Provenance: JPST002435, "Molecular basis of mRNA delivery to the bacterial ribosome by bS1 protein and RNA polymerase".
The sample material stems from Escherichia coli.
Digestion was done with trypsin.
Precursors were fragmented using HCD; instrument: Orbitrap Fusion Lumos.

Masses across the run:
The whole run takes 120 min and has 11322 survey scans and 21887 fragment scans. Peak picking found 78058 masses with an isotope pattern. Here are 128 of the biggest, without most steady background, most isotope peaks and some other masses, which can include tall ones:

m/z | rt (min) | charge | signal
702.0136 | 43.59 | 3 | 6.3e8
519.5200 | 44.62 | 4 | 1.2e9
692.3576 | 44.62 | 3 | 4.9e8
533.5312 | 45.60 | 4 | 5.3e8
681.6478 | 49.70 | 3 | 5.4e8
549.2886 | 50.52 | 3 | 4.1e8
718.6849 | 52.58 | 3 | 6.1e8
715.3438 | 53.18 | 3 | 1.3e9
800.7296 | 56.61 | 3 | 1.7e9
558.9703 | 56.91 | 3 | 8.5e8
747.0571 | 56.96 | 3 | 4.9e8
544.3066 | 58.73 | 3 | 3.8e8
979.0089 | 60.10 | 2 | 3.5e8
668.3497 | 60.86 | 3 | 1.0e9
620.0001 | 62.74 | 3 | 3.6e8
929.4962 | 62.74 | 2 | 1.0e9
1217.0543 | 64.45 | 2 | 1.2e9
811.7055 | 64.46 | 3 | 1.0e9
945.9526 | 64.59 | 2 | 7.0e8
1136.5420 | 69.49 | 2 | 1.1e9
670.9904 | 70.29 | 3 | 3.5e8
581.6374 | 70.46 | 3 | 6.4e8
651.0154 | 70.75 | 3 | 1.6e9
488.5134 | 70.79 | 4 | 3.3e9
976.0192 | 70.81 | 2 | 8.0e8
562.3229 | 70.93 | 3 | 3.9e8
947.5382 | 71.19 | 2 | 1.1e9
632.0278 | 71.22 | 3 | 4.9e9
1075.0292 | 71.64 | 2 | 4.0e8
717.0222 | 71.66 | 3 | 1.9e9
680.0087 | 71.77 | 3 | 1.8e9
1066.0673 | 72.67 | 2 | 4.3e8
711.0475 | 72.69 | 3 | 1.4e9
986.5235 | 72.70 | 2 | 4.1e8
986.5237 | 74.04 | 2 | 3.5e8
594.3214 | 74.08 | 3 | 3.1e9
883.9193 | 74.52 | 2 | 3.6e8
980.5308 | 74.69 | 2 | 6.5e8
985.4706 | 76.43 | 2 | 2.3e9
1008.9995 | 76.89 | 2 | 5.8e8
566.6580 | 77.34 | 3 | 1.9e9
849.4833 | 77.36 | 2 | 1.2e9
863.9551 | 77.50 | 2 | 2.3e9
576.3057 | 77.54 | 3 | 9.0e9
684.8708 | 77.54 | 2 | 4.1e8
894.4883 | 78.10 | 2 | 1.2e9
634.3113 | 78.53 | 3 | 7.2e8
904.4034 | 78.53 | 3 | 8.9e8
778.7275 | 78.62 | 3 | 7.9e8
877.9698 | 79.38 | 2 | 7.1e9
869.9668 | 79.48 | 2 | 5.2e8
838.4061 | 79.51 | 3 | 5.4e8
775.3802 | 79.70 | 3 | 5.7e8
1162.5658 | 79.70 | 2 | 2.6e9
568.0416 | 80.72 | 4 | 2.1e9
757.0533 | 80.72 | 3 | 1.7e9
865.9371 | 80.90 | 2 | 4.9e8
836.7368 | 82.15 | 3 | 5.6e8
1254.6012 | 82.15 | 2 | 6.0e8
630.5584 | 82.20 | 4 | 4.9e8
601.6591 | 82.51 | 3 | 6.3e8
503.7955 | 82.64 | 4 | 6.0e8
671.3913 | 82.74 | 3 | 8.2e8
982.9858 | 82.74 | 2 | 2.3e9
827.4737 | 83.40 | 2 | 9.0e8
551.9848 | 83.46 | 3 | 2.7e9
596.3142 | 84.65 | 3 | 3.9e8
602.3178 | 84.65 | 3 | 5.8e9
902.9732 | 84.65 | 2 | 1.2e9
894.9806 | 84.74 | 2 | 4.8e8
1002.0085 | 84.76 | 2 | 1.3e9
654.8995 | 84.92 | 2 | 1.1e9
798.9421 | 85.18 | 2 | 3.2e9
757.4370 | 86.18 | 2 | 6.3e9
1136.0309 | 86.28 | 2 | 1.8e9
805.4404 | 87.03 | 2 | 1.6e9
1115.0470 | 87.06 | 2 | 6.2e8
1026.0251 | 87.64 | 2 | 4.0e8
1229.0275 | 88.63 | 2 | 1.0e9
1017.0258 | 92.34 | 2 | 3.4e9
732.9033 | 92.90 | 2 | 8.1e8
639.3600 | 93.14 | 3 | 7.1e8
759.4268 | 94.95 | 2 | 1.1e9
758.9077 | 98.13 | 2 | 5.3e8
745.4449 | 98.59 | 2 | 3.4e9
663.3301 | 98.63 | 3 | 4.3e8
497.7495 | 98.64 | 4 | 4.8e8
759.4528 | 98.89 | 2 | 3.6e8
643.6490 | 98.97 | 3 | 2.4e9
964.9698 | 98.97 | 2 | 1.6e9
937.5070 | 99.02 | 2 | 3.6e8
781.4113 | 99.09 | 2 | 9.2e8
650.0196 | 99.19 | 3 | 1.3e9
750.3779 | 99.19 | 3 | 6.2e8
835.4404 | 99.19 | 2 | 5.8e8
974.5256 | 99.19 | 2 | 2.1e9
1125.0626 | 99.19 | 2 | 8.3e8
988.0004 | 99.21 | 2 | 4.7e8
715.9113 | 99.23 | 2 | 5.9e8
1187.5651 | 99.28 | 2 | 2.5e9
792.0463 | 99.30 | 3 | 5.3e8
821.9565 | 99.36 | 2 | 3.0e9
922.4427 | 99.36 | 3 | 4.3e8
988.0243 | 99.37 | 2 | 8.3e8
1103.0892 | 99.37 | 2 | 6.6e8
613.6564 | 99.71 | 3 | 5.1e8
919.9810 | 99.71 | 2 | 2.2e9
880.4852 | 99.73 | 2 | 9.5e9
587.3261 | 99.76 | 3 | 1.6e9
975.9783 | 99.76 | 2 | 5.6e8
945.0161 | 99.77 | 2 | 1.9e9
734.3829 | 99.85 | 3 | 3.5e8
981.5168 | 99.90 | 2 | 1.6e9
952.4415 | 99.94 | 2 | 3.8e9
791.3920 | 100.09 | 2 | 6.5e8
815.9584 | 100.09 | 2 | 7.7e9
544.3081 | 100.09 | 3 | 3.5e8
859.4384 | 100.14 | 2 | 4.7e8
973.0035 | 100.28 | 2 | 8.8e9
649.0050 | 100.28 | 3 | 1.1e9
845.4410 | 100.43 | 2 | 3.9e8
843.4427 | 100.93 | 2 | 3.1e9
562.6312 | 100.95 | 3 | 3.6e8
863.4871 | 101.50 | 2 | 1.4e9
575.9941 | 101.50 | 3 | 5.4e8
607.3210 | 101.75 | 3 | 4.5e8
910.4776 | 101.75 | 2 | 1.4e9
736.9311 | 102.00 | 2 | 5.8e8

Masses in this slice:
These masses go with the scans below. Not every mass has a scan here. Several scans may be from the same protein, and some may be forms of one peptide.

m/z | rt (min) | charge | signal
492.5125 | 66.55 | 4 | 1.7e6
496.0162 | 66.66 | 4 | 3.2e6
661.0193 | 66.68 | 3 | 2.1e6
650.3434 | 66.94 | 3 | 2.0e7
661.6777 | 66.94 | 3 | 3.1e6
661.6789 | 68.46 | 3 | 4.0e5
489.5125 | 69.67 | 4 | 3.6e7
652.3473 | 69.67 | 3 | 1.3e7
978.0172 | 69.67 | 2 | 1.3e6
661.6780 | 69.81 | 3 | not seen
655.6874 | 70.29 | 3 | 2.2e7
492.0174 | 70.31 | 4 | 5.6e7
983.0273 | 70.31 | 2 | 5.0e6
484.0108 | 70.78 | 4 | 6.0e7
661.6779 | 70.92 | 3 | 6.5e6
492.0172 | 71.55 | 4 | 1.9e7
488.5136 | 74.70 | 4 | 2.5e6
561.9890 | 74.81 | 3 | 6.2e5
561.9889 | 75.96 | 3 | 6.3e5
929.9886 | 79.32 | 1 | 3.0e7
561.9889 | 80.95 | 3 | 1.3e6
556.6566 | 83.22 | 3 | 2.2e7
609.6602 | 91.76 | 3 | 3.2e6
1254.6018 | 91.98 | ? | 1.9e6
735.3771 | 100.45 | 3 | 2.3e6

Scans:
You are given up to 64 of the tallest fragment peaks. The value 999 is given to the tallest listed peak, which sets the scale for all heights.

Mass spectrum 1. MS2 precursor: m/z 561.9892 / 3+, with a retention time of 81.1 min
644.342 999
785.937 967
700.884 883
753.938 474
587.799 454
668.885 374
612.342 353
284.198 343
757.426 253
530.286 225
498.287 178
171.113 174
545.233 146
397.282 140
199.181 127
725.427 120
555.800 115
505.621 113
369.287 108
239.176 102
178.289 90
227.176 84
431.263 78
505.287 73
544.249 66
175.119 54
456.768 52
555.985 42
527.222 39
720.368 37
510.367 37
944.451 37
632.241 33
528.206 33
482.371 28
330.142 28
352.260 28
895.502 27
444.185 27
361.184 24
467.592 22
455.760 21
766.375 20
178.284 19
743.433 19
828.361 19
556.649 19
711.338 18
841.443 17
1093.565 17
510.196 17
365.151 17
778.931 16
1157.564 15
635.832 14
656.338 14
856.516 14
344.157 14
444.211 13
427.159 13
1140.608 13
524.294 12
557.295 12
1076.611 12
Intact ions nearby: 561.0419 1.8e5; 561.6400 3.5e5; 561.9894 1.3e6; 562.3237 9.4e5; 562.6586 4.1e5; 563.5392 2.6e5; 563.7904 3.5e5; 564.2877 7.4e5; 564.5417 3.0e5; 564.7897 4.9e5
Potential peptides:
#1 IGLLLDM(ox)PLRDIE(me)R [probable, 85%]
#2 another sequence or form [unlikely, 15%]
Matched peaks:
644.342 999 y10²⁺
785.937 967 y13²⁺
700.884 883 y11²⁺
753.938 474 y13-CH4SO²⁺
587.799 454 y9²⁺
668.885 374 y11-CH4SO²⁺
612.342 353 y10-CH4SO²⁺
284.198 343 b3
757.426 253 y12²⁺
530.286 225 y8²⁺
498.287 178 y8-CH4SO²⁺
171.113 174 b2
545.233 146 n/a
397.282 140 b4
199.181 127 internal LL-CO
725.427 120 y12-CH4SO²⁺
555.800 115 y9-CH4SO²⁺
505.621 113 y12³⁺ iso1
369.287 108 a4
239.176 102 n/a
178.289 90 n/a
227.176 84 internal LL
431.263 78 y3
505.287 73 y12³⁺
544.249 66 n/a
175.119 54 y1
456.768 52 y7²⁺
555.985 42 precursor-H2O³⁺
527.222 39 n/a
720.368 37 n/a
510.367 37 b5
944.451 37 n/a
632.241 33 n/a
528.206 33 n/a
482.371 28 a5
330.142 28 n/a
352.260 28 n/a
895.502 27 y7-NH3
444.185 27 n/a
361.184 24 n/a
467.592 22 y11³⁺
455.760 21 n/a
766.375 20 n/a
178.284 19 n/a
743.433 19 n/a
828.361 19 n/a
556.649 19 n/a
711.338 18 n/a
841.443 17 n/a
1093.565 17 n/a
510.196 17 n/a
365.151 17 n/a
778.931 16 n/a
1157.564 15 y9-NH3
635.832 14 y10-NH3²⁺
656.338 14 n/a
856.516 14 n/a
344.157 14 n/a
444.211 13 n/a
427.159 13 n/a
1140.608 13 n/a
524.294 12 y13³⁺
557.295 12 n/a
1076.611 12 n/a

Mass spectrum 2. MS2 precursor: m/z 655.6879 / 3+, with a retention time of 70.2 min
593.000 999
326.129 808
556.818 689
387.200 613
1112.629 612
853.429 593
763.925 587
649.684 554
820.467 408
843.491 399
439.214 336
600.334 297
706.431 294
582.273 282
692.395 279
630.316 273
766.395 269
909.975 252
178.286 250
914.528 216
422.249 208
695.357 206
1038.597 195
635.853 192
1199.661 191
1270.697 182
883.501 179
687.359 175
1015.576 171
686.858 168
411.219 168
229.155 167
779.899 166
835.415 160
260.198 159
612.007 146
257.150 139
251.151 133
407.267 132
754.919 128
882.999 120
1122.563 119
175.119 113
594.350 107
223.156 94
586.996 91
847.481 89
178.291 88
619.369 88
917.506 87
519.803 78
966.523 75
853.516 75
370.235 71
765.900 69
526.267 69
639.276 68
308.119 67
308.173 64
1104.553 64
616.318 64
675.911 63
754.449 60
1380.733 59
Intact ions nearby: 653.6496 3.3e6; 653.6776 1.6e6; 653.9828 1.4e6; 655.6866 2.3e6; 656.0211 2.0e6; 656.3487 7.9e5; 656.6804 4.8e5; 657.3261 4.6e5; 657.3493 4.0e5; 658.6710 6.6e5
Potential peptides:
#1 MGHIE(me)LASPTAHIWFLK [probable, 90%]
Matched peaks:
593.000 999 y15³⁺
326.129 808 b3
556.818 689 y9²⁺
387.200 613 n/a
1112.629 612 y9
853.429 593 b8
763.925 587 y13²⁺
649.684 554 precursor-H2O³⁺
820.467 408 y14²⁺
843.491 399 y6
439.214 336 b4
600.334 297 y10²⁺
706.431 294 y5
582.273 282 b5
692.395 279 y12²⁺
630.316 273 b12²⁺
766.395 269 b7
909.975 252 b16²⁺
178.286 250 n/a
914.528 216 y7
422.249 208 y6²⁺
695.357 206 b6
1038.597 195 n/a
635.853 192 y11²⁺
1199.661 191 y10
1270.697 182 y11
883.501 179 n/a
687.359 175 b13²⁺ iso1
1015.576 171 y8
686.858 168 b13²⁺
411.219 168 a4
229.155 167 internal IE(me)-CO
779.899 166 b14²⁺
835.415 160 b8-H2O
260.198 159 y2
612.007 146 y16³⁺
257.150 139 internal IE(me)
251.151 133 internal HI
407.267 132 y3
754.919 128 y13-H2O²⁺
882.999 120 n/a
1122.563 119 b11
175.119 113 n/a
594.350 107 n/a
223.156 94 internal HI-CO
586.996 91 n/a
847.481 89 n/a
178.291 88 n/a
619.369 88 n/a
917.506 87 y16²⁺
519.803 78 n/a
966.523 75 n/a
853.516 75 n/a
370.235 71 internal IE(me)L
765.900 69 n/a
526.267 69 b10²⁺
639.276 68 n/a
308.119 67 b3-H2O
308.173 64 internal GHI
1104.553 64 b11-H2O
616.318 64 n/a
675.911 63 n/a
754.449 60 n/a
1380.733 59 n/a

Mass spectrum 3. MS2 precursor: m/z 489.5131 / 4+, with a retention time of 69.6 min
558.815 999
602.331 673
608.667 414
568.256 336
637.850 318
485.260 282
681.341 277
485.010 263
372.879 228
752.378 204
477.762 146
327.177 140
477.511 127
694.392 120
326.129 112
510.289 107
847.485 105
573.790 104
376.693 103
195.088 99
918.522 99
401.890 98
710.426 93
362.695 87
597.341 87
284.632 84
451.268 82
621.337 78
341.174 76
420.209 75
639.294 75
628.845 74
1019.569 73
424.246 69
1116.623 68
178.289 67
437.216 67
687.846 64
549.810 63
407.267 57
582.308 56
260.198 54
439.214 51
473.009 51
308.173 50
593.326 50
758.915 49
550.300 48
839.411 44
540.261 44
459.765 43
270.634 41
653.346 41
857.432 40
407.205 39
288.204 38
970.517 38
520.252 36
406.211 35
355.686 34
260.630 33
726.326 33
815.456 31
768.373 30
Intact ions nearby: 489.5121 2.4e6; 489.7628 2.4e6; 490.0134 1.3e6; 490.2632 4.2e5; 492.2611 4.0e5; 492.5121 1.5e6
Relative to scan 2, this peptide measures about 10.02 Da lighter. The peaks in common include scan 2's b3, b4, y2 and y3. Shifted by that mass, divided by the ion's charge: that scan's y13²⁺ to 758.915, y14²⁺ to 815.456, y16³⁺ to 608.667.
Potential peptides:
#1 MGHIELASPTAHIW(kyn)FLK [probable, 90%]
Matched peaks:
558.815 999 y9²⁺
602.331 673 y10²⁺
608.667 414 y16³⁺
568.256 336 b5
637.850 318 y11²⁺
485.260 282 precursor-NH3⁴⁺
681.341 277 b6
485.010 263 precursor-H2O⁴⁺
372.879 228 y9³⁺
752.378 204 b7
477.762 146 n/a
327.177 140 n/a
477.511 127 n/a
694.392 120 y12²⁺
326.129 112 b3
510.289 107 y8²⁺
847.485 105 y6
573.790 104 n/a
376.693 103 b7²⁺
195.088 99 internal GH
918.522 99 y7
401.890 98 y10³⁺
710.426 93 y5
362.695 87 n/a
597.341 87 y4
284.632 84 b5²⁺
451.268 82 n/a
621.337 78 n/a
341.174 76 b6²⁺
420.209 75 b8²⁺
639.294 75 n/a
628.845 74 y11-H2O²⁺
1019.569 73 y8
424.246 69 y6²⁺
1116.623 68 y9
178.289 67 n/a
437.216 67 internal GHIE
687.846 64 n/a
549.810 63 y9-H2O²⁺
407.267 57 y3
582.308 56 n/a
260.198 54 y2
439.214 51 b4
473.009 51 n/a
308.173 50 internal GHI
593.326 50 y10-H2O²⁺
758.915 49 y13²⁺
550.300 48 y9-NH3²⁺
839.411 44 b8
540.261 44 a5
459.765 43 y7²⁺
270.634 41 n/a
653.346 41 a6
857.432 40 n/a
407.205 39 internal PTAH
288.204 38 n/a
970.517 38 n/a
520.252 36 n/a
406.211 35 n/a
355.686 34 n/a
260.630 33 n/a
726.326 33 n/a
815.456 31 y14²⁺
768.373 30 n/a

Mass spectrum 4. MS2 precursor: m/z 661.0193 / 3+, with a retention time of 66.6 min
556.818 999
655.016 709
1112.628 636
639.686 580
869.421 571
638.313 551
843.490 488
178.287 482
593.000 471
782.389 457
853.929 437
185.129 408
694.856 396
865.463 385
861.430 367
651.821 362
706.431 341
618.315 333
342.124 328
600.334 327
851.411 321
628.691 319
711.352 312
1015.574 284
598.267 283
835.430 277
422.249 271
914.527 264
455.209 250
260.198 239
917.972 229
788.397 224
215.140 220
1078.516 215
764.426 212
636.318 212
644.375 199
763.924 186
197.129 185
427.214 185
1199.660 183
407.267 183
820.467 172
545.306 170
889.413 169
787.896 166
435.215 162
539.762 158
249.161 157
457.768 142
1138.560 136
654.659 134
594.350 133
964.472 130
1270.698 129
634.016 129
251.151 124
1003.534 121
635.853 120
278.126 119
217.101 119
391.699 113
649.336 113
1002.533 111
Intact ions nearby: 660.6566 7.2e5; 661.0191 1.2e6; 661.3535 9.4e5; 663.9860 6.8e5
Relative to scan 2, this peptide measures about 15.99 Da heavier. Shared peaks include scan 2's y9²⁺, y10, y10²⁺, y11, y11²⁺, y13²⁺, y14²⁺ and y15³⁺. Moved by the same mass: scan 2's b3 to 342.124, b4 to 455.209, b5 to 598.267, b6 to 711.352, b7 to 782.389.
Potential peptides:
#1 M(ox)GHIE(me)LASPTAHIWFLK [probable, 85%]
#2 another sequence or form [unlikely, 15%]
Matched peaks:
556.818 999 y9²⁺
655.016 709 precursor-H2O³⁺
1112.628 636 y9
639.686 580 precursor-CH4SO³⁺
869.421 571 b8
638.313 551 b12²⁺
843.490 488 y6
178.287 482 n/a
593.000 471 y15³⁺
782.389 457 b7
853.929 437 n/a
185.129 408 internal LA
694.856 396 b13²⁺
865.463 385 n/a
861.430 367 b15²⁺
651.821 362 n/a
706.431 341 y5
618.315 333 n/a
342.124 328 b3
600.334 327 y10²⁺
851.411 321 b8-H2O
628.691 319 n/a
711.352 312 b6
1015.574 284 y8
598.267 283 b5
835.430 277 n/a
422.249 271 y6²⁺
914.527 264 y7
455.209 250 b4
260.198 239 y2
917.972 229 b16²⁺
788.397 224 b14²⁺ iso1
215.140 220 n/a
1078.516 215 n/a
764.426 212 y13²⁺ iso1
636.318 212 n/a
644.375 199 n/a
763.924 186 y13²⁺
197.129 185 n/a
427.214 185 a4
1199.660 183 y10
407.267 183 y3
820.467 172 y14²⁺
545.306 170 n/a
889.413 169 n/a
787.896 166 b14²⁺
435.215 162 b8²⁺
539.762 158 n/a
249.161 157 n/a
457.768 142 y7²⁺
1138.560 136 b11
654.659 134 n/a
594.350 133 n/a
964.472 130 n/a
1270.698 129 y11
634.016 129 n/a
251.151 124 internal HI
1003.534 121 n/a
635.853 120 y11²⁺
278.126 119 b3-CH4SO
217.101 119 n/a
391.699 113 b7²⁺
649.336 113 n/a
1002.533 111 n/a

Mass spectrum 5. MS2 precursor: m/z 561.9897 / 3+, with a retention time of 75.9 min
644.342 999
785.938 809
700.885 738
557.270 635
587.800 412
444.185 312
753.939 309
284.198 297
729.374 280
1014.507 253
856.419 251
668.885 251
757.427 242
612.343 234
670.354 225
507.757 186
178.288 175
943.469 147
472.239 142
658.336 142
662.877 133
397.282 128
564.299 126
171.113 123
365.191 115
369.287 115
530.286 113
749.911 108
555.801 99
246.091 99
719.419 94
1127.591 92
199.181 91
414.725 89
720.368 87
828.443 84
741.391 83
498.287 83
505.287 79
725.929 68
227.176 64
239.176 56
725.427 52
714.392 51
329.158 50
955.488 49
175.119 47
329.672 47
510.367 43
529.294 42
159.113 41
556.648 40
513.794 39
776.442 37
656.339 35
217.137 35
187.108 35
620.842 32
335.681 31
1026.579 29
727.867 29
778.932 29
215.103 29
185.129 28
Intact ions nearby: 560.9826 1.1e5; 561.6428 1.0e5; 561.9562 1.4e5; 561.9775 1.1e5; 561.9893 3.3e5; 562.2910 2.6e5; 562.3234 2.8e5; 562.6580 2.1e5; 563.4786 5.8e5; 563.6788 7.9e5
Potential peptides:
#1 IGLLLDM(ox)PLRDIE(me)R [possible, 45%]
#2 IGLLLDM(ox)PLR(me)DIER [unlikely, 25%]
#3 IGLLLDM(ox)PLRD(me)IER [unlikely, 20%]
#4 another sequence or form [unlikely, 10%]
Too few site-determining ions to place the modification firmly.
Matched peaks, assuming the first:
644.342 999 y10²⁺
785.938 809 y13²⁺
700.885 738 y11²⁺
557.270 635 n/a
587.800 412 y9²⁺
444.185 312 n/a
753.939 309 y13-CH4SO²⁺
284.198 297 b3
729.374 280 n/a
1014.507 253 n/a
856.419 251 n/a
668.885 251 y11-CH4SO²⁺
757.427 242 y12²⁺
612.343 234 y10-CH4SO²⁺
670.354 225 n/a
507.757 186 n/a
178.288 175 n/a
943.469 147 n/a
472.239 142 n/a
658.336 142 n/a
662.877 133 n/a
397.282 128 b4
564.299 126 n/a
171.113 123 b2
365.191 115 n/a
369.287 115 a4
530.286 113 y8²⁺
749.911 108 n/a
555.801 99 y9-CH4SO²⁺
246.091 99 n/a
719.419 94 n/a
1127.591 92 n/a
199.181 91 n/a
414.725 89 n/a
720.368 87 n/a
828.443 84 n/a
741.391 83 n/a
498.287 83 y8-CH4SO²⁺
505.287 79 y12³⁺
725.929 68 y12-CH4SO²⁺ iso1
227.176 64 n/a
239.176 56 n/a
725.427 52 y12-CH4SO²⁺
714.392 51 n/a
329.158 50 n/a
955.488 49 n/a
175.119 47 y1
329.672 47 n/a
510.367 43 b5
529.294 42 n/a
159.113 41 n/a
556.648 40 n/a
513.794 39 n/a
776.442 37 n/a
656.339 35 n/a
217.137 35 n/a
187.108 35 n/a
620.842 32 n/a
335.681 31 n/a
1026.579 29 n/a
727.867 29 n/a
778.932 29 n/a
215.103 29 n/a
185.129 28 n/a

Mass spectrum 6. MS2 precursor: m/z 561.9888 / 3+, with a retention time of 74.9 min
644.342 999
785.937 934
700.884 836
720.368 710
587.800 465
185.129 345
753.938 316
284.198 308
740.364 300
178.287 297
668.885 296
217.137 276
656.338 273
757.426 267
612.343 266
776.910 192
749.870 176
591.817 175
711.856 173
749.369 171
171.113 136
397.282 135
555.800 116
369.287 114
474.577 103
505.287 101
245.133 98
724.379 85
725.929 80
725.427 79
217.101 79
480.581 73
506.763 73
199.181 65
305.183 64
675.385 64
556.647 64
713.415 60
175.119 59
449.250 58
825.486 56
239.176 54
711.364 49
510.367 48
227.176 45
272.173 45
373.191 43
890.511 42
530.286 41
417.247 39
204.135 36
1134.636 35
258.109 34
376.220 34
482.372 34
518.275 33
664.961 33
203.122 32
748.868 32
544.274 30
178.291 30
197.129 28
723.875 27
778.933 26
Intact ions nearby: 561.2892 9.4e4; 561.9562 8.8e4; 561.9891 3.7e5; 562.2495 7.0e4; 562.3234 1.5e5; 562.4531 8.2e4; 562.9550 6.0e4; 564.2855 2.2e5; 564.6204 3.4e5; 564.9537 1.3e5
Potential peptides: none found

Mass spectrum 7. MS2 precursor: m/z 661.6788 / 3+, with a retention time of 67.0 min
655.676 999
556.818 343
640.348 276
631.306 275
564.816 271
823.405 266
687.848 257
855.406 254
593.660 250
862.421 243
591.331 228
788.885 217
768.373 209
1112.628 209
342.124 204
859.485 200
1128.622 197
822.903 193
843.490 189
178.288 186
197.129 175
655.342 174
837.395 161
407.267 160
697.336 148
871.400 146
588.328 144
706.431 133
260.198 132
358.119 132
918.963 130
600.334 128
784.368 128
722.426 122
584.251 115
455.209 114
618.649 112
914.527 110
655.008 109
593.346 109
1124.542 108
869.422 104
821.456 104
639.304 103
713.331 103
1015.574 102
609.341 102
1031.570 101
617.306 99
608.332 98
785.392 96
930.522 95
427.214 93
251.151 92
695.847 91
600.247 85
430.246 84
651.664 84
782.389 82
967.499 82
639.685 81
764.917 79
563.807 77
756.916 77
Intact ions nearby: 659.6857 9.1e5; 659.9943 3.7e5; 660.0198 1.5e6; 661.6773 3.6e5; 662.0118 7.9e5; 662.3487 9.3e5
Against scan 4, this peptide measures about 1.98 Da heavier. Recurring here: scan 4's b3, b4, y2 and y3. Shifted by that mass, divided by the ion's charge: scan 4's b14²⁺ to 788.885, b15²⁺ to 862.421, b16²⁺ to 918.963, y13²⁺ to 764.917, y14²⁺ to 821.456.
Potential peptides:
#1 M(ox)GHIELASPTAHIW(ox)FLK [possible, 50%]
#2 M(ox)GHIELASPTAH(ox)IWFLK [unlikely, 20%]
#3 another sequence or form [unlikely, 30%]
Too few site-determining ions to place the modification firmly.
Matched peaks, assuming the first:
655.676 999 precursor-H2O³⁺
556.818 343 n/a
640.348 276 precursor-CH4SO³⁺
631.306 275 b12²⁺
564.816 271 y9²⁺
823.405 266 n/a
687.848 257 b13²⁺
855.406 254 b8
593.660 250 y15³⁺
862.421 243 b15²⁺
591.331 228 y4-H2O
788.885 217 b14²⁺
768.373 209 b7
1112.628 209 n/a
342.124 204 b3
859.485 200 y6
1128.622 197 y9
822.903 193 n/a
843.490 189 n/a
178.288 186 n/a
197.129 175 n/a
655.342 174 n/a
837.395 161 b8-H2O
407.267 160 y3
697.336 148 b6
871.400 146 n/a
588.328 144 n/a
706.431 133 n/a
260.198 132 y2
358.119 132 n/a
918.963 130 b16²⁺
600.334 128 n/a
784.368 128 n/a
722.426 122 y5
584.251 115 b5
455.209 114 b4
618.649 112 n/a
914.527 110 n/a
655.008 109 n/a
593.346 109 n/a
1124.542 108 b11
869.422 104 n/a
821.456 104 y14²⁺
639.304 103 n/a
713.331 103 n/a
1015.574 102 n/a
609.341 102 y4
1031.570 101 y8
617.306 99 n/a
608.332 98 y10²⁺
785.392 96 n/a
930.522 95 y7
427.214 93 a4
251.151 92 internal HI
695.847 91 n/a
600.247 85 n/a
430.246 84 y6²⁺
651.664 84 n/a
782.389 82 n/a
967.499 82 n/a
639.685 81 n/a
764.917 79 y13²⁺
563.807 77 n/a
756.916 77 n/a

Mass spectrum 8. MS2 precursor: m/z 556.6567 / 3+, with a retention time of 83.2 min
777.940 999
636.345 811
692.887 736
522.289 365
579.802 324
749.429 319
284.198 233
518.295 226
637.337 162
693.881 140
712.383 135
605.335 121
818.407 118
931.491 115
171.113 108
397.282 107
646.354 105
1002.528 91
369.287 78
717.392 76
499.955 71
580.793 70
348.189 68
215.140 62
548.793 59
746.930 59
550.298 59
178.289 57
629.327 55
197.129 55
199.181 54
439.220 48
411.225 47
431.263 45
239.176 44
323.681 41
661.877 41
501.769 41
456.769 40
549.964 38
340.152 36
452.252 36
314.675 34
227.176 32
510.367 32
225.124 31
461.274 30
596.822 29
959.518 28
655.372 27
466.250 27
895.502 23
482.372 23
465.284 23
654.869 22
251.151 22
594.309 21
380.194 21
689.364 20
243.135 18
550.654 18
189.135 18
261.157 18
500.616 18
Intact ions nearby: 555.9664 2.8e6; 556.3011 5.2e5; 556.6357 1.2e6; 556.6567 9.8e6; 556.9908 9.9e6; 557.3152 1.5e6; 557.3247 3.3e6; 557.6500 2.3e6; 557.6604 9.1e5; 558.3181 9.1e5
Compared with scan 1, the neutral mass is about 16.00 Da lighter. Recurring here: scan 1's b2, b3, b4, b5, y3 and y7²⁺. Moved by the same mass, divided by the ion's charge: that scan's y8²⁺ to 522.289, y9²⁺ to 579.802, y10²⁺ to 636.345, y11²⁺ to 692.887, y12²⁺ to 749.429.
Potential peptides:
#1 IGLLLDMPLRDIE(me)R [likely, 65%]
#2 IGLLLDMPLRDIER(me) [unlikely, 20%]
#3 another sequence or form [unlikely, 15%]
Too few site-determining ions to place the modification firmly.
Matched peaks, assuming the first:
777.940 999 y13²⁺
636.345 811 y10²⁺
692.887 736 y11²⁺
522.289 365 y8²⁺
579.802 324 y9²⁺
749.429 319 y12²⁺
284.198 233 b3
518.295 226 n/a
637.337 162 n/a
693.881 140 n/a
712.383 135 n/a
605.335 121 n/a
818.407 118 n/a
931.491 115 n/a
171.113 108 b2
397.282 107 b4
646.354 105 n/a
1002.528 91 n/a
369.287 78 a4
717.392 76 n/a
499.955 71 y12³⁺
580.793 70 n/a
348.189 68 n/a
215.140 62 n/a
548.793 59 n/a
746.930 59 n/a
550.298 59 n/a
178.289 57 n/a
629.327 55 n/a
197.129 55 n/a
199.181 54 internal LL-CO
439.220 48 n/a
411.225 47 n/a
431.263 45 y3
239.176 44 n/a
323.681 41 n/a
661.877 41 n/a
501.769 41 n/a
456.769 40 y7²⁺
549.964 38 n/a
340.152 36 n/a
452.252 36 n/a
314.675 34 n/a
227.176 32 internal LL
510.367 32 b5
225.124 31 n/a
461.274 30 n/a
596.822 29 n/a
959.518 28 n/a
655.372 27 n/a
466.250 27 n/a
895.502 23 y7-NH3
482.372 23 a5
465.284 23 n/a
654.869 22 n/a
251.151 22 n/a
594.309 21 n/a
380.194 21 n/a
689.364 20 n/a
243.135 18 n/a
550.654 18 precursor-H2O³⁺
189.135 18 n/a
261.157 18 n/a
500.616 18 n/a

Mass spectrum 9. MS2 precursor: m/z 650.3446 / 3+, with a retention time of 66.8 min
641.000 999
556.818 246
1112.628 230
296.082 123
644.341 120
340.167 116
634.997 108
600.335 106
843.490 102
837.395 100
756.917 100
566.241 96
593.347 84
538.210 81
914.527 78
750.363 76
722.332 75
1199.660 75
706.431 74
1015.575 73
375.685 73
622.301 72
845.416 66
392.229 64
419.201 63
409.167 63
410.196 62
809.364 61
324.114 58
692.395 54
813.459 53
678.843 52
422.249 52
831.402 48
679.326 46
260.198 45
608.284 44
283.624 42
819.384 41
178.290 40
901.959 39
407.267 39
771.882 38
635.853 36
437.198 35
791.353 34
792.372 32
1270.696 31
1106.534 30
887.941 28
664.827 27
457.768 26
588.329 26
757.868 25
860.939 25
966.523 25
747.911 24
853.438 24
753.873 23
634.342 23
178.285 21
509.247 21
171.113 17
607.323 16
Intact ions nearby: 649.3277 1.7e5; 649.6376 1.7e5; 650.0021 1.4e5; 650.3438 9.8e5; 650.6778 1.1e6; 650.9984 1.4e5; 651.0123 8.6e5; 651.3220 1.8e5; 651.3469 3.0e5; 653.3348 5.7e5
Potential peptides: unknown

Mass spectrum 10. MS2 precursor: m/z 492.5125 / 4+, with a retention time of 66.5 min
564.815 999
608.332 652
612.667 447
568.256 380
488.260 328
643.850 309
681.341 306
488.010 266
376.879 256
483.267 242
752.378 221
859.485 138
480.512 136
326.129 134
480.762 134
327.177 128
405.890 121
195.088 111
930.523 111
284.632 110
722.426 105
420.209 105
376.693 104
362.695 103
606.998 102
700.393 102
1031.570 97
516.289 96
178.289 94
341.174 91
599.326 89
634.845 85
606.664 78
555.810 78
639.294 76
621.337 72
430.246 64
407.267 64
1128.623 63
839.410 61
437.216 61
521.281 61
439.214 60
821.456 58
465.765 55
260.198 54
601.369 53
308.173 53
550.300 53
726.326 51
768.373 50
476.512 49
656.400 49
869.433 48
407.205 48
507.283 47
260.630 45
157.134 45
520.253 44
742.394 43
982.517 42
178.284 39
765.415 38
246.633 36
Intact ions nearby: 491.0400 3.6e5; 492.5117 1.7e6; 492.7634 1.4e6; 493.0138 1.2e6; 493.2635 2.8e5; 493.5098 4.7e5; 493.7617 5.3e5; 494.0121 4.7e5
Relative to scan 2, the neutral mass is about 1.98 Da heavier. The peaks in common include scan 2's b3, b4, y2 and y3. Shifted by that mass, divided by the ion's charge: that scan's y14²⁺ to 821.456, y16³⁺ to 612.667.
Potential peptides:
#1 MGHIELASPTAHIW(ox)FLK [likely, 70%]
#2 another sequence or form [unlikely, 30%]
Matched peaks:
564.815 999 y9²⁺
608.332 652 y10²⁺
612.667 447 y16³⁺
568.256 380 b5
488.260 328 precursor-NH3⁴⁺
643.850 309 y11²⁺
681.341 306 b6
488.010 266 precursor-H2O⁴⁺
376.879 256 y9³⁺
483.267 242 n/a
752.378 221 b7
859.485 138 y6
480.512 136 n/a
326.129 134 b3
480.762 134 n/a
327.177 128 n/a
405.890 121 y10³⁺
195.088 111 internal GH
930.523 111 y7
284.632 110 b5²⁺
722.426 105 y5
420.209 105 b8²⁺
376.693 104 b7²⁺
362.695 103 n/a
606.998 102 n/a
700.393 102 y12²⁺
1031.570 97 y8
516.289 96 y8²⁺
178.289 94 n/a
341.174 91 b6²⁺
599.326 89 y10-H2O²⁺
634.845 85 y11-H2O²⁺
606.664 78 n/a
555.810 78 y9-H2O²⁺
639.294 76 n/a
621.337 72 n/a
430.246 64 y6²⁺
407.267 64 y3
1128.623 63 y9
839.410 61 b8
437.216 61 internal GHIE
521.281 61 n/a
439.214 60 b4
821.456 58 y14²⁺
465.765 55 y7²⁺
260.198 54 y2
601.369 53 n/a
308.173 53 internal GHI
550.300 53 n/a
726.326 51 n/a
768.373 50 n/a
476.512 49 n/a
656.400 49 n/a
869.433 48 n/a
407.205 48 internal PTAH
507.283 47 y8-H2O²⁺
260.630 45 n/a
157.134 45 n/a
520.253 44 n/a
742.394 43 n/a
982.517 42 n/a
178.284 39 n/a
765.415 38 n/a
246.633 36 n/a

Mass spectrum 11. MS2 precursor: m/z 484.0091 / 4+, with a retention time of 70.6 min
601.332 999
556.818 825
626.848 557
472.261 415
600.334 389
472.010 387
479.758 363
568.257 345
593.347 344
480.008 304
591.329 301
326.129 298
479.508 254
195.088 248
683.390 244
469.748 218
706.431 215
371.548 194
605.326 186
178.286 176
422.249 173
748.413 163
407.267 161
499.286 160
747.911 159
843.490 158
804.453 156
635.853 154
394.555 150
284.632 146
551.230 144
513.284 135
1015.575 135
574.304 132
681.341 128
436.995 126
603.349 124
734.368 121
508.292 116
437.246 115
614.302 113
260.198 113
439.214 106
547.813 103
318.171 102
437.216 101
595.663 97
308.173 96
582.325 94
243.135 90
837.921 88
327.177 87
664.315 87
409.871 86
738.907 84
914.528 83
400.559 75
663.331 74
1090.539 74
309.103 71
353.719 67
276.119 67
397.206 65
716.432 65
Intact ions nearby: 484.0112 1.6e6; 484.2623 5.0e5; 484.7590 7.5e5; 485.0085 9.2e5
Against scan 3, the neutral mass is about 22.02 Da lighter. Recurring here: scan 3's b3, b4, b5, b5²⁺, b6, y2 and y3. Shifted by that mass, divided by the ion's charge: that scan's y10²⁺ to 591.329, y10³⁺ to 394.555, y11²⁺ to 626.848, y12²⁺ to 683.390, y13²⁺ to 747.911.
Potential peptides:
#1 MGHIELAS(-h2o)PTAHIWFLK [likely, 70%]
#2 another sequence or form [unlikely, 30%]
Matched peaks:
601.332 999 y16³⁺
556.818 825 y9²⁺
626.848 557 y11²⁺
472.261 415 n/a
600.334 389 n/a
472.010 387 n/a
479.758 363 precursor-NH3⁴⁺
568.257 345 b5
593.347 344 y4
480.008 304 precursor-NH3⁴⁺ iso1
591.329 301 y10²⁺
326.129 298 b3
479.508 254 precursor-H2O⁴⁺
195.088 248 internal GH
683.390 244 y12²⁺
469.748 218 n/a
706.431 215 y5
371.548 194 y9³⁺
605.326 186 n/a
178.286 176 n/a
422.249 173 y6²⁺
748.413 163 y13²⁺ iso1
407.267 161 y3
499.286 160 y8-H2O²⁺
747.911 159 y13²⁺
843.490 158 y6
804.453 156 y14²⁺
635.853 154 n/a
394.555 150 y10³⁺
284.632 146 b5²⁺
551.230 144 n/a
513.284 135 n/a
1015.575 135 y8
574.304 132 n/a
681.341 128 b6
436.995 126 y15⁴⁺
603.349 124 n/a
734.368 121 b7-H2O
508.292 116 y8²⁺
437.246 115 y15⁴⁺ iso1
614.302 113 b12²⁺
260.198 113 y2
439.214 106 b4
547.813 103 y9-H2O²⁺
318.171 102 n/a
437.216 101 internal GHIE
595.663 97 n/a
308.173 96 internal GHI
582.325 94 y15³⁺
243.135 90 internal IE
837.921 88 n/a
327.177 87 n/a
664.315 87 n/a
409.871 86 b12³⁺
738.907 84 y13-H2O²⁺
914.528 83 y7
400.559 75 n/a
663.331 74 b6-H2O
1090.539 74 b11
309.103 71 n/a
353.719 67 y5²⁺
276.119 67 n/a
397.206 65 n/a
716.432 65 n/a

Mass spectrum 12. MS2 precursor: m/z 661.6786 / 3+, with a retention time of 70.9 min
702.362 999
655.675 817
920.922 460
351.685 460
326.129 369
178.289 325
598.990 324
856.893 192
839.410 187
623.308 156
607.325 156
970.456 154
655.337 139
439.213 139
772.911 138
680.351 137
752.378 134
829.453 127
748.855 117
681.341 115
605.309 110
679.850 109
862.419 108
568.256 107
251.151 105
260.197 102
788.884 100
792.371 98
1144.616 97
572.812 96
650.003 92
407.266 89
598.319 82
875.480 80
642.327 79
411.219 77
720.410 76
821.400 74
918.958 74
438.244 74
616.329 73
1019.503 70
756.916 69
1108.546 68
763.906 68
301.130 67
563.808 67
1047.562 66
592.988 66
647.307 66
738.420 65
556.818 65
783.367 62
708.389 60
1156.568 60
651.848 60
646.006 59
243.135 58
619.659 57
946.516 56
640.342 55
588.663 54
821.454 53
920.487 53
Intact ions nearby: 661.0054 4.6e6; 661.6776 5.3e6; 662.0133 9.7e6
Against scan 2, this peptide measures about 17.97 Da heavier. The peaks in common include that scan's b3, b4, y2 and y3. Moved by the same mass, divided by the ion's charge: scan 2's b14²⁺ to 788.884, b16²⁺ to 918.958, y13²⁺ to 772.911, y14²⁺ to 829.453, y15³⁺ to 598.990.
Potential peptides:
#1 MGHIELASPTAHIW(diox)FLK [probable, 90%]
Matched peaks:
702.362 999 n/a
655.675 817 precursor-H2O³⁺
920.922 460 n/a
351.685 460 n/a
326.129 369 b3
178.289 325 n/a
598.990 324 y15³⁺
856.893 192 n/a
839.410 187 b8
623.308 156 b12²⁺
607.325 156 y10-H2O²⁺
970.456 154 n/a
655.337 139 n/a
439.213 139 b4
772.911 138 y13²⁺
680.351 137 b13²⁺ iso1
752.378 134 b7
829.453 127 y14²⁺
748.855 117 n/a
681.341 115 b6
605.309 110 n/a
679.850 109 b13²⁺
862.419 108 b15²⁺
568.256 107 b5
251.151 105 internal HI
260.197 102 y2
788.884 100 b14²⁺
792.371 98 n/a
1144.616 97 y9
572.812 96 y9²⁺
650.003 92 n/a
407.266 89 y3
598.319 82 n/a
875.480 80 y6
642.327 79 n/a
411.219 77 a4
720.410 76 n/a
821.400 74 b8-H2O
918.958 74 b16²⁺
438.244 74 y6²⁺
616.329 73 y10²⁺
1019.503 70 b10-H2O
756.916 69 n/a
1108.546 68 b11
763.906 68 y13-H2O²⁺
301.130 67 n/a
563.808 67 y9-H2O²⁺
1047.562 66 y8
592.988 66 n/a
647.307 66 n/a
738.420 65 y5
556.818 65 n/a
783.367 62 n/a
708.389 60 y12²⁺
1156.568 60 n/a
651.848 60 y11²⁺
646.006 59 n/a
243.135 58 internal IE
619.659 57 n/a
946.516 56 y7
640.342 55 n/a
588.663 54 n/a
821.454 53 n/a
920.487 53 n/a

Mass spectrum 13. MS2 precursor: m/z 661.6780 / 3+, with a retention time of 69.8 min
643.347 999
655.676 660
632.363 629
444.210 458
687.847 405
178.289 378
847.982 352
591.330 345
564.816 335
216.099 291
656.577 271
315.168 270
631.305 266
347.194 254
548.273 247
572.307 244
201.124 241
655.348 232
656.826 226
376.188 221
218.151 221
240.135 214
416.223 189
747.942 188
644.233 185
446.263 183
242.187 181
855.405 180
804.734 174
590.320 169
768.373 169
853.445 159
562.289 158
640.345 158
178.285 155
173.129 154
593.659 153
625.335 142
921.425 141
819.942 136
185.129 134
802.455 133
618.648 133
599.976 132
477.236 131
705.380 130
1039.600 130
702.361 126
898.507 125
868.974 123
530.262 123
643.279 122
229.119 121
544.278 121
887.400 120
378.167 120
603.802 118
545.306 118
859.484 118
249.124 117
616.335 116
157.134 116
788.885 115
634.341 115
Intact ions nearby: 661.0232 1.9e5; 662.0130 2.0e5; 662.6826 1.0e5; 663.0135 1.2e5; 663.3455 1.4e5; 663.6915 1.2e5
Potential peptides: unknown

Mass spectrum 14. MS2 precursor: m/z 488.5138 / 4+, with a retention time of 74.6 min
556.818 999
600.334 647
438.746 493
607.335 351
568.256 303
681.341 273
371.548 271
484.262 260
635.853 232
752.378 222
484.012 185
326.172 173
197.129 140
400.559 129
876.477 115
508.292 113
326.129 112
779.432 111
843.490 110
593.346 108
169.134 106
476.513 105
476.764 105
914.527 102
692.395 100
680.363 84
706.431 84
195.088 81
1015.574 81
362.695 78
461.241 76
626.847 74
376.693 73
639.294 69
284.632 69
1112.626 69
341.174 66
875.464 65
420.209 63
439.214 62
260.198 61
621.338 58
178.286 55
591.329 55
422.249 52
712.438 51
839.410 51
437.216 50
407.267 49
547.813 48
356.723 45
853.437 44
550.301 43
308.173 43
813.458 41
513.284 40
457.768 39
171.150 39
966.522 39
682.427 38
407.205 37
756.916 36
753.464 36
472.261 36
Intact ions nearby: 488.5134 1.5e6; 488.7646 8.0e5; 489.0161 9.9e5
Against scan 3, the neutral mass is about 4.00 Da lighter. The peaks in common include scan 3's b6, b6²⁺, b7, b7²⁺, b8, b8²⁺, y2 and y3. Moved by the same mass, divided by the ion's charge: that scan's y4 to 593.346, y5 to 706.431, y6 to 843.490, y6²⁺ to 422.249, y7 to 914.527.
Potential peptides:
#1 MGHIELASPTAHIWFLK [confident, 99%]
Matched peaks:
556.818 999 y9²⁺
600.334 647 y10²⁺
438.746 493 n/a
607.335 351 y16³⁺
568.256 303 b5
681.341 273 b6
371.548 271 y9³⁺
484.262 260 precursor-NH3⁴⁺
635.853 232 y11²⁺
752.378 222 b7
484.012 185 precursor-H2O⁴⁺
326.172 173 n/a
197.129 140 n/a
400.559 129 y10³⁺
876.477 115 n/a
508.292 113 y8²⁺
326.129 112 b3
779.432 111 n/a
843.490 110 y6
593.346 108 y4
169.134 106 n/a
476.513 105 n/a
476.764 105 n/a
914.527 102 y7
692.395 100 y12²⁺
680.363 84 n/a
706.431 84 y5
195.088 81 internal GH
1015.574 81 y8
362.695 78 n/a
461.241 76 n/a
626.847 74 y11-H2O²⁺
376.693 73 b7²⁺
639.294 69 n/a
284.632 69 b5²⁺
1112.626 69 y9
341.174 66 b6²⁺
875.464 65 n/a
420.209 63 b8²⁺
439.214 62 b4
260.198 61 y2
621.338 58 n/a
178.286 55 n/a
591.329 55 y10-H2O²⁺
422.249 52 y6²⁺
712.438 51 n/a
839.410 51 b8
437.216 50 internal GHIE
407.267 49 y3
547.813 48 y9-H2O²⁺
356.723 45 n/a
853.437 44 n/a
550.301 43 n/a
308.173 43 internal GHI
813.458 41 y14²⁺
513.284 40 n/a
457.768 39 y7²⁺
171.150 39 n/a
966.522 39 n/a
682.427 38 n/a
407.205 37 internal PTAH
756.916 36 y13²⁺
753.464 36 n/a
472.261 36 n/a

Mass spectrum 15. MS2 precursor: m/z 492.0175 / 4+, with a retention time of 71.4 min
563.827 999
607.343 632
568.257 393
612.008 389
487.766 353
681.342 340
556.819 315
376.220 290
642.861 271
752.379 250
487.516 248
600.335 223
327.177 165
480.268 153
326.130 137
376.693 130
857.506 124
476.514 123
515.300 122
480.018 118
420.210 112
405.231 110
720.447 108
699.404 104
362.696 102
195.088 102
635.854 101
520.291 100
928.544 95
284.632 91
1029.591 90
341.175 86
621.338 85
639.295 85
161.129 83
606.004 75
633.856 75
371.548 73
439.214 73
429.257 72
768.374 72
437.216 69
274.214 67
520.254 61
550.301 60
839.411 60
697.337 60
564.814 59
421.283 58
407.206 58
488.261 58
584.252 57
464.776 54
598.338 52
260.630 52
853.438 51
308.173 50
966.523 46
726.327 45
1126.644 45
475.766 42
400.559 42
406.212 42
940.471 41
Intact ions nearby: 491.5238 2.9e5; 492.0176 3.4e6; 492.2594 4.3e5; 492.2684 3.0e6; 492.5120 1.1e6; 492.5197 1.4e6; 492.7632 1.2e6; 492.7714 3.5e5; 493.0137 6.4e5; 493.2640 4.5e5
Potential peptides: none found

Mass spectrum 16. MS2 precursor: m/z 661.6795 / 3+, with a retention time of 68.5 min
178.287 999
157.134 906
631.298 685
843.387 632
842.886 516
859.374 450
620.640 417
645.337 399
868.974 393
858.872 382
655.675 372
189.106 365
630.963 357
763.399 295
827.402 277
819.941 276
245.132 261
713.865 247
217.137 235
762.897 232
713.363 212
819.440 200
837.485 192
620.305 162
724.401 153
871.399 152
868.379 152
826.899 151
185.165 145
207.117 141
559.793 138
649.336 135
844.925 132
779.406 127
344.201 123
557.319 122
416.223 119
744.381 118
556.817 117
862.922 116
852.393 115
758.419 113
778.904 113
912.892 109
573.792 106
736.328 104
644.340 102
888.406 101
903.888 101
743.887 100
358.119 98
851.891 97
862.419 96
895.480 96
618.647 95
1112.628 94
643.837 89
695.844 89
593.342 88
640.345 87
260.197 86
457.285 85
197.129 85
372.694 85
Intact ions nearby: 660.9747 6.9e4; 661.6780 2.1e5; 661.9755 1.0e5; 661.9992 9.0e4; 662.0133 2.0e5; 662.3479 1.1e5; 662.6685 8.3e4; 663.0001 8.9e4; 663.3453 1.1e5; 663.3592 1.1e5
Potential peptides: unknown

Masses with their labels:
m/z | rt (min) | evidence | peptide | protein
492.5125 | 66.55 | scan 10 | MGHIELASPTAHIW(ox)FLK (uncertain) | rpoC, if the peptide is right
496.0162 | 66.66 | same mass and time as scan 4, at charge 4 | M(ox)GHIE(me)LASPTAHIWFLK | rpoC
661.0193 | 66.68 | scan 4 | M(ox)GHIE(me)LASPTAHIWFLK | rpoC
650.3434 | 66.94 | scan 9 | unknown | -
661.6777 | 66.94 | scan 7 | M(ox)GHIELASPTAHIW(ox)FLK (uncertain) | rpoC, if the peptide is right
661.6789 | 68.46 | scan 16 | unknown | -
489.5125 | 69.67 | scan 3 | MGHIELASPTAHIW(kyn)FLK | rpoC
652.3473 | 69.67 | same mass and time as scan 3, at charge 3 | MGHIELASPTAHIW(kyn)FLK | rpoC
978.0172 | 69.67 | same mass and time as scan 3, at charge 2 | MGHIELASPTAHIW(kyn)FLK | rpoC
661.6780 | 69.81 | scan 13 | unknown | -
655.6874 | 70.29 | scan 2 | MGHIE(me)LASPTAHIWFLK | rpoC
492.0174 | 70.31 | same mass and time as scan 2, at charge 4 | MGHIE(me)LASPTAHIWFLK | rpoC
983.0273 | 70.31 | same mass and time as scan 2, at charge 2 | MGHIE(me)LASPTAHIWFLK | rpoC
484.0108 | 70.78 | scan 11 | MGHIELAS(-h2o)PTAHIWFLK (uncertain) | rpoC, if the peptide is right
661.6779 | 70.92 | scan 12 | MGHIELASPTAHIW(diox)FLK | rpoC
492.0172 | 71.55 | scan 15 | unknown | -
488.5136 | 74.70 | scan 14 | MGHIELASPTAHIWFLK | rpoC
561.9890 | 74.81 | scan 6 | unknown | -
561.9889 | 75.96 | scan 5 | IGLLLDM(ox)PLRDIE(me)R (site uncertain) | rpoC
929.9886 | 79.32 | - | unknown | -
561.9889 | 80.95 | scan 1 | IGLLLDM(ox)PLRDIE(me)R | rpoC
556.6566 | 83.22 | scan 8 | IGLLLDMPLRDIE(me)R (site uncertain) | rpoC
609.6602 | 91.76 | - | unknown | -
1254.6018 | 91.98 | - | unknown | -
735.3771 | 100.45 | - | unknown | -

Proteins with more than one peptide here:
- Scans 1, 2, 3, 4, 5, 8, 12 and 14: 2 peptides of DNA-directed RNA polymerase subunit beta' (rpoC, P0A8T8). These scans cover residues 102-118 and 124-137 of its 1407 residues. Scans 7, 10 and 11 may belong here too.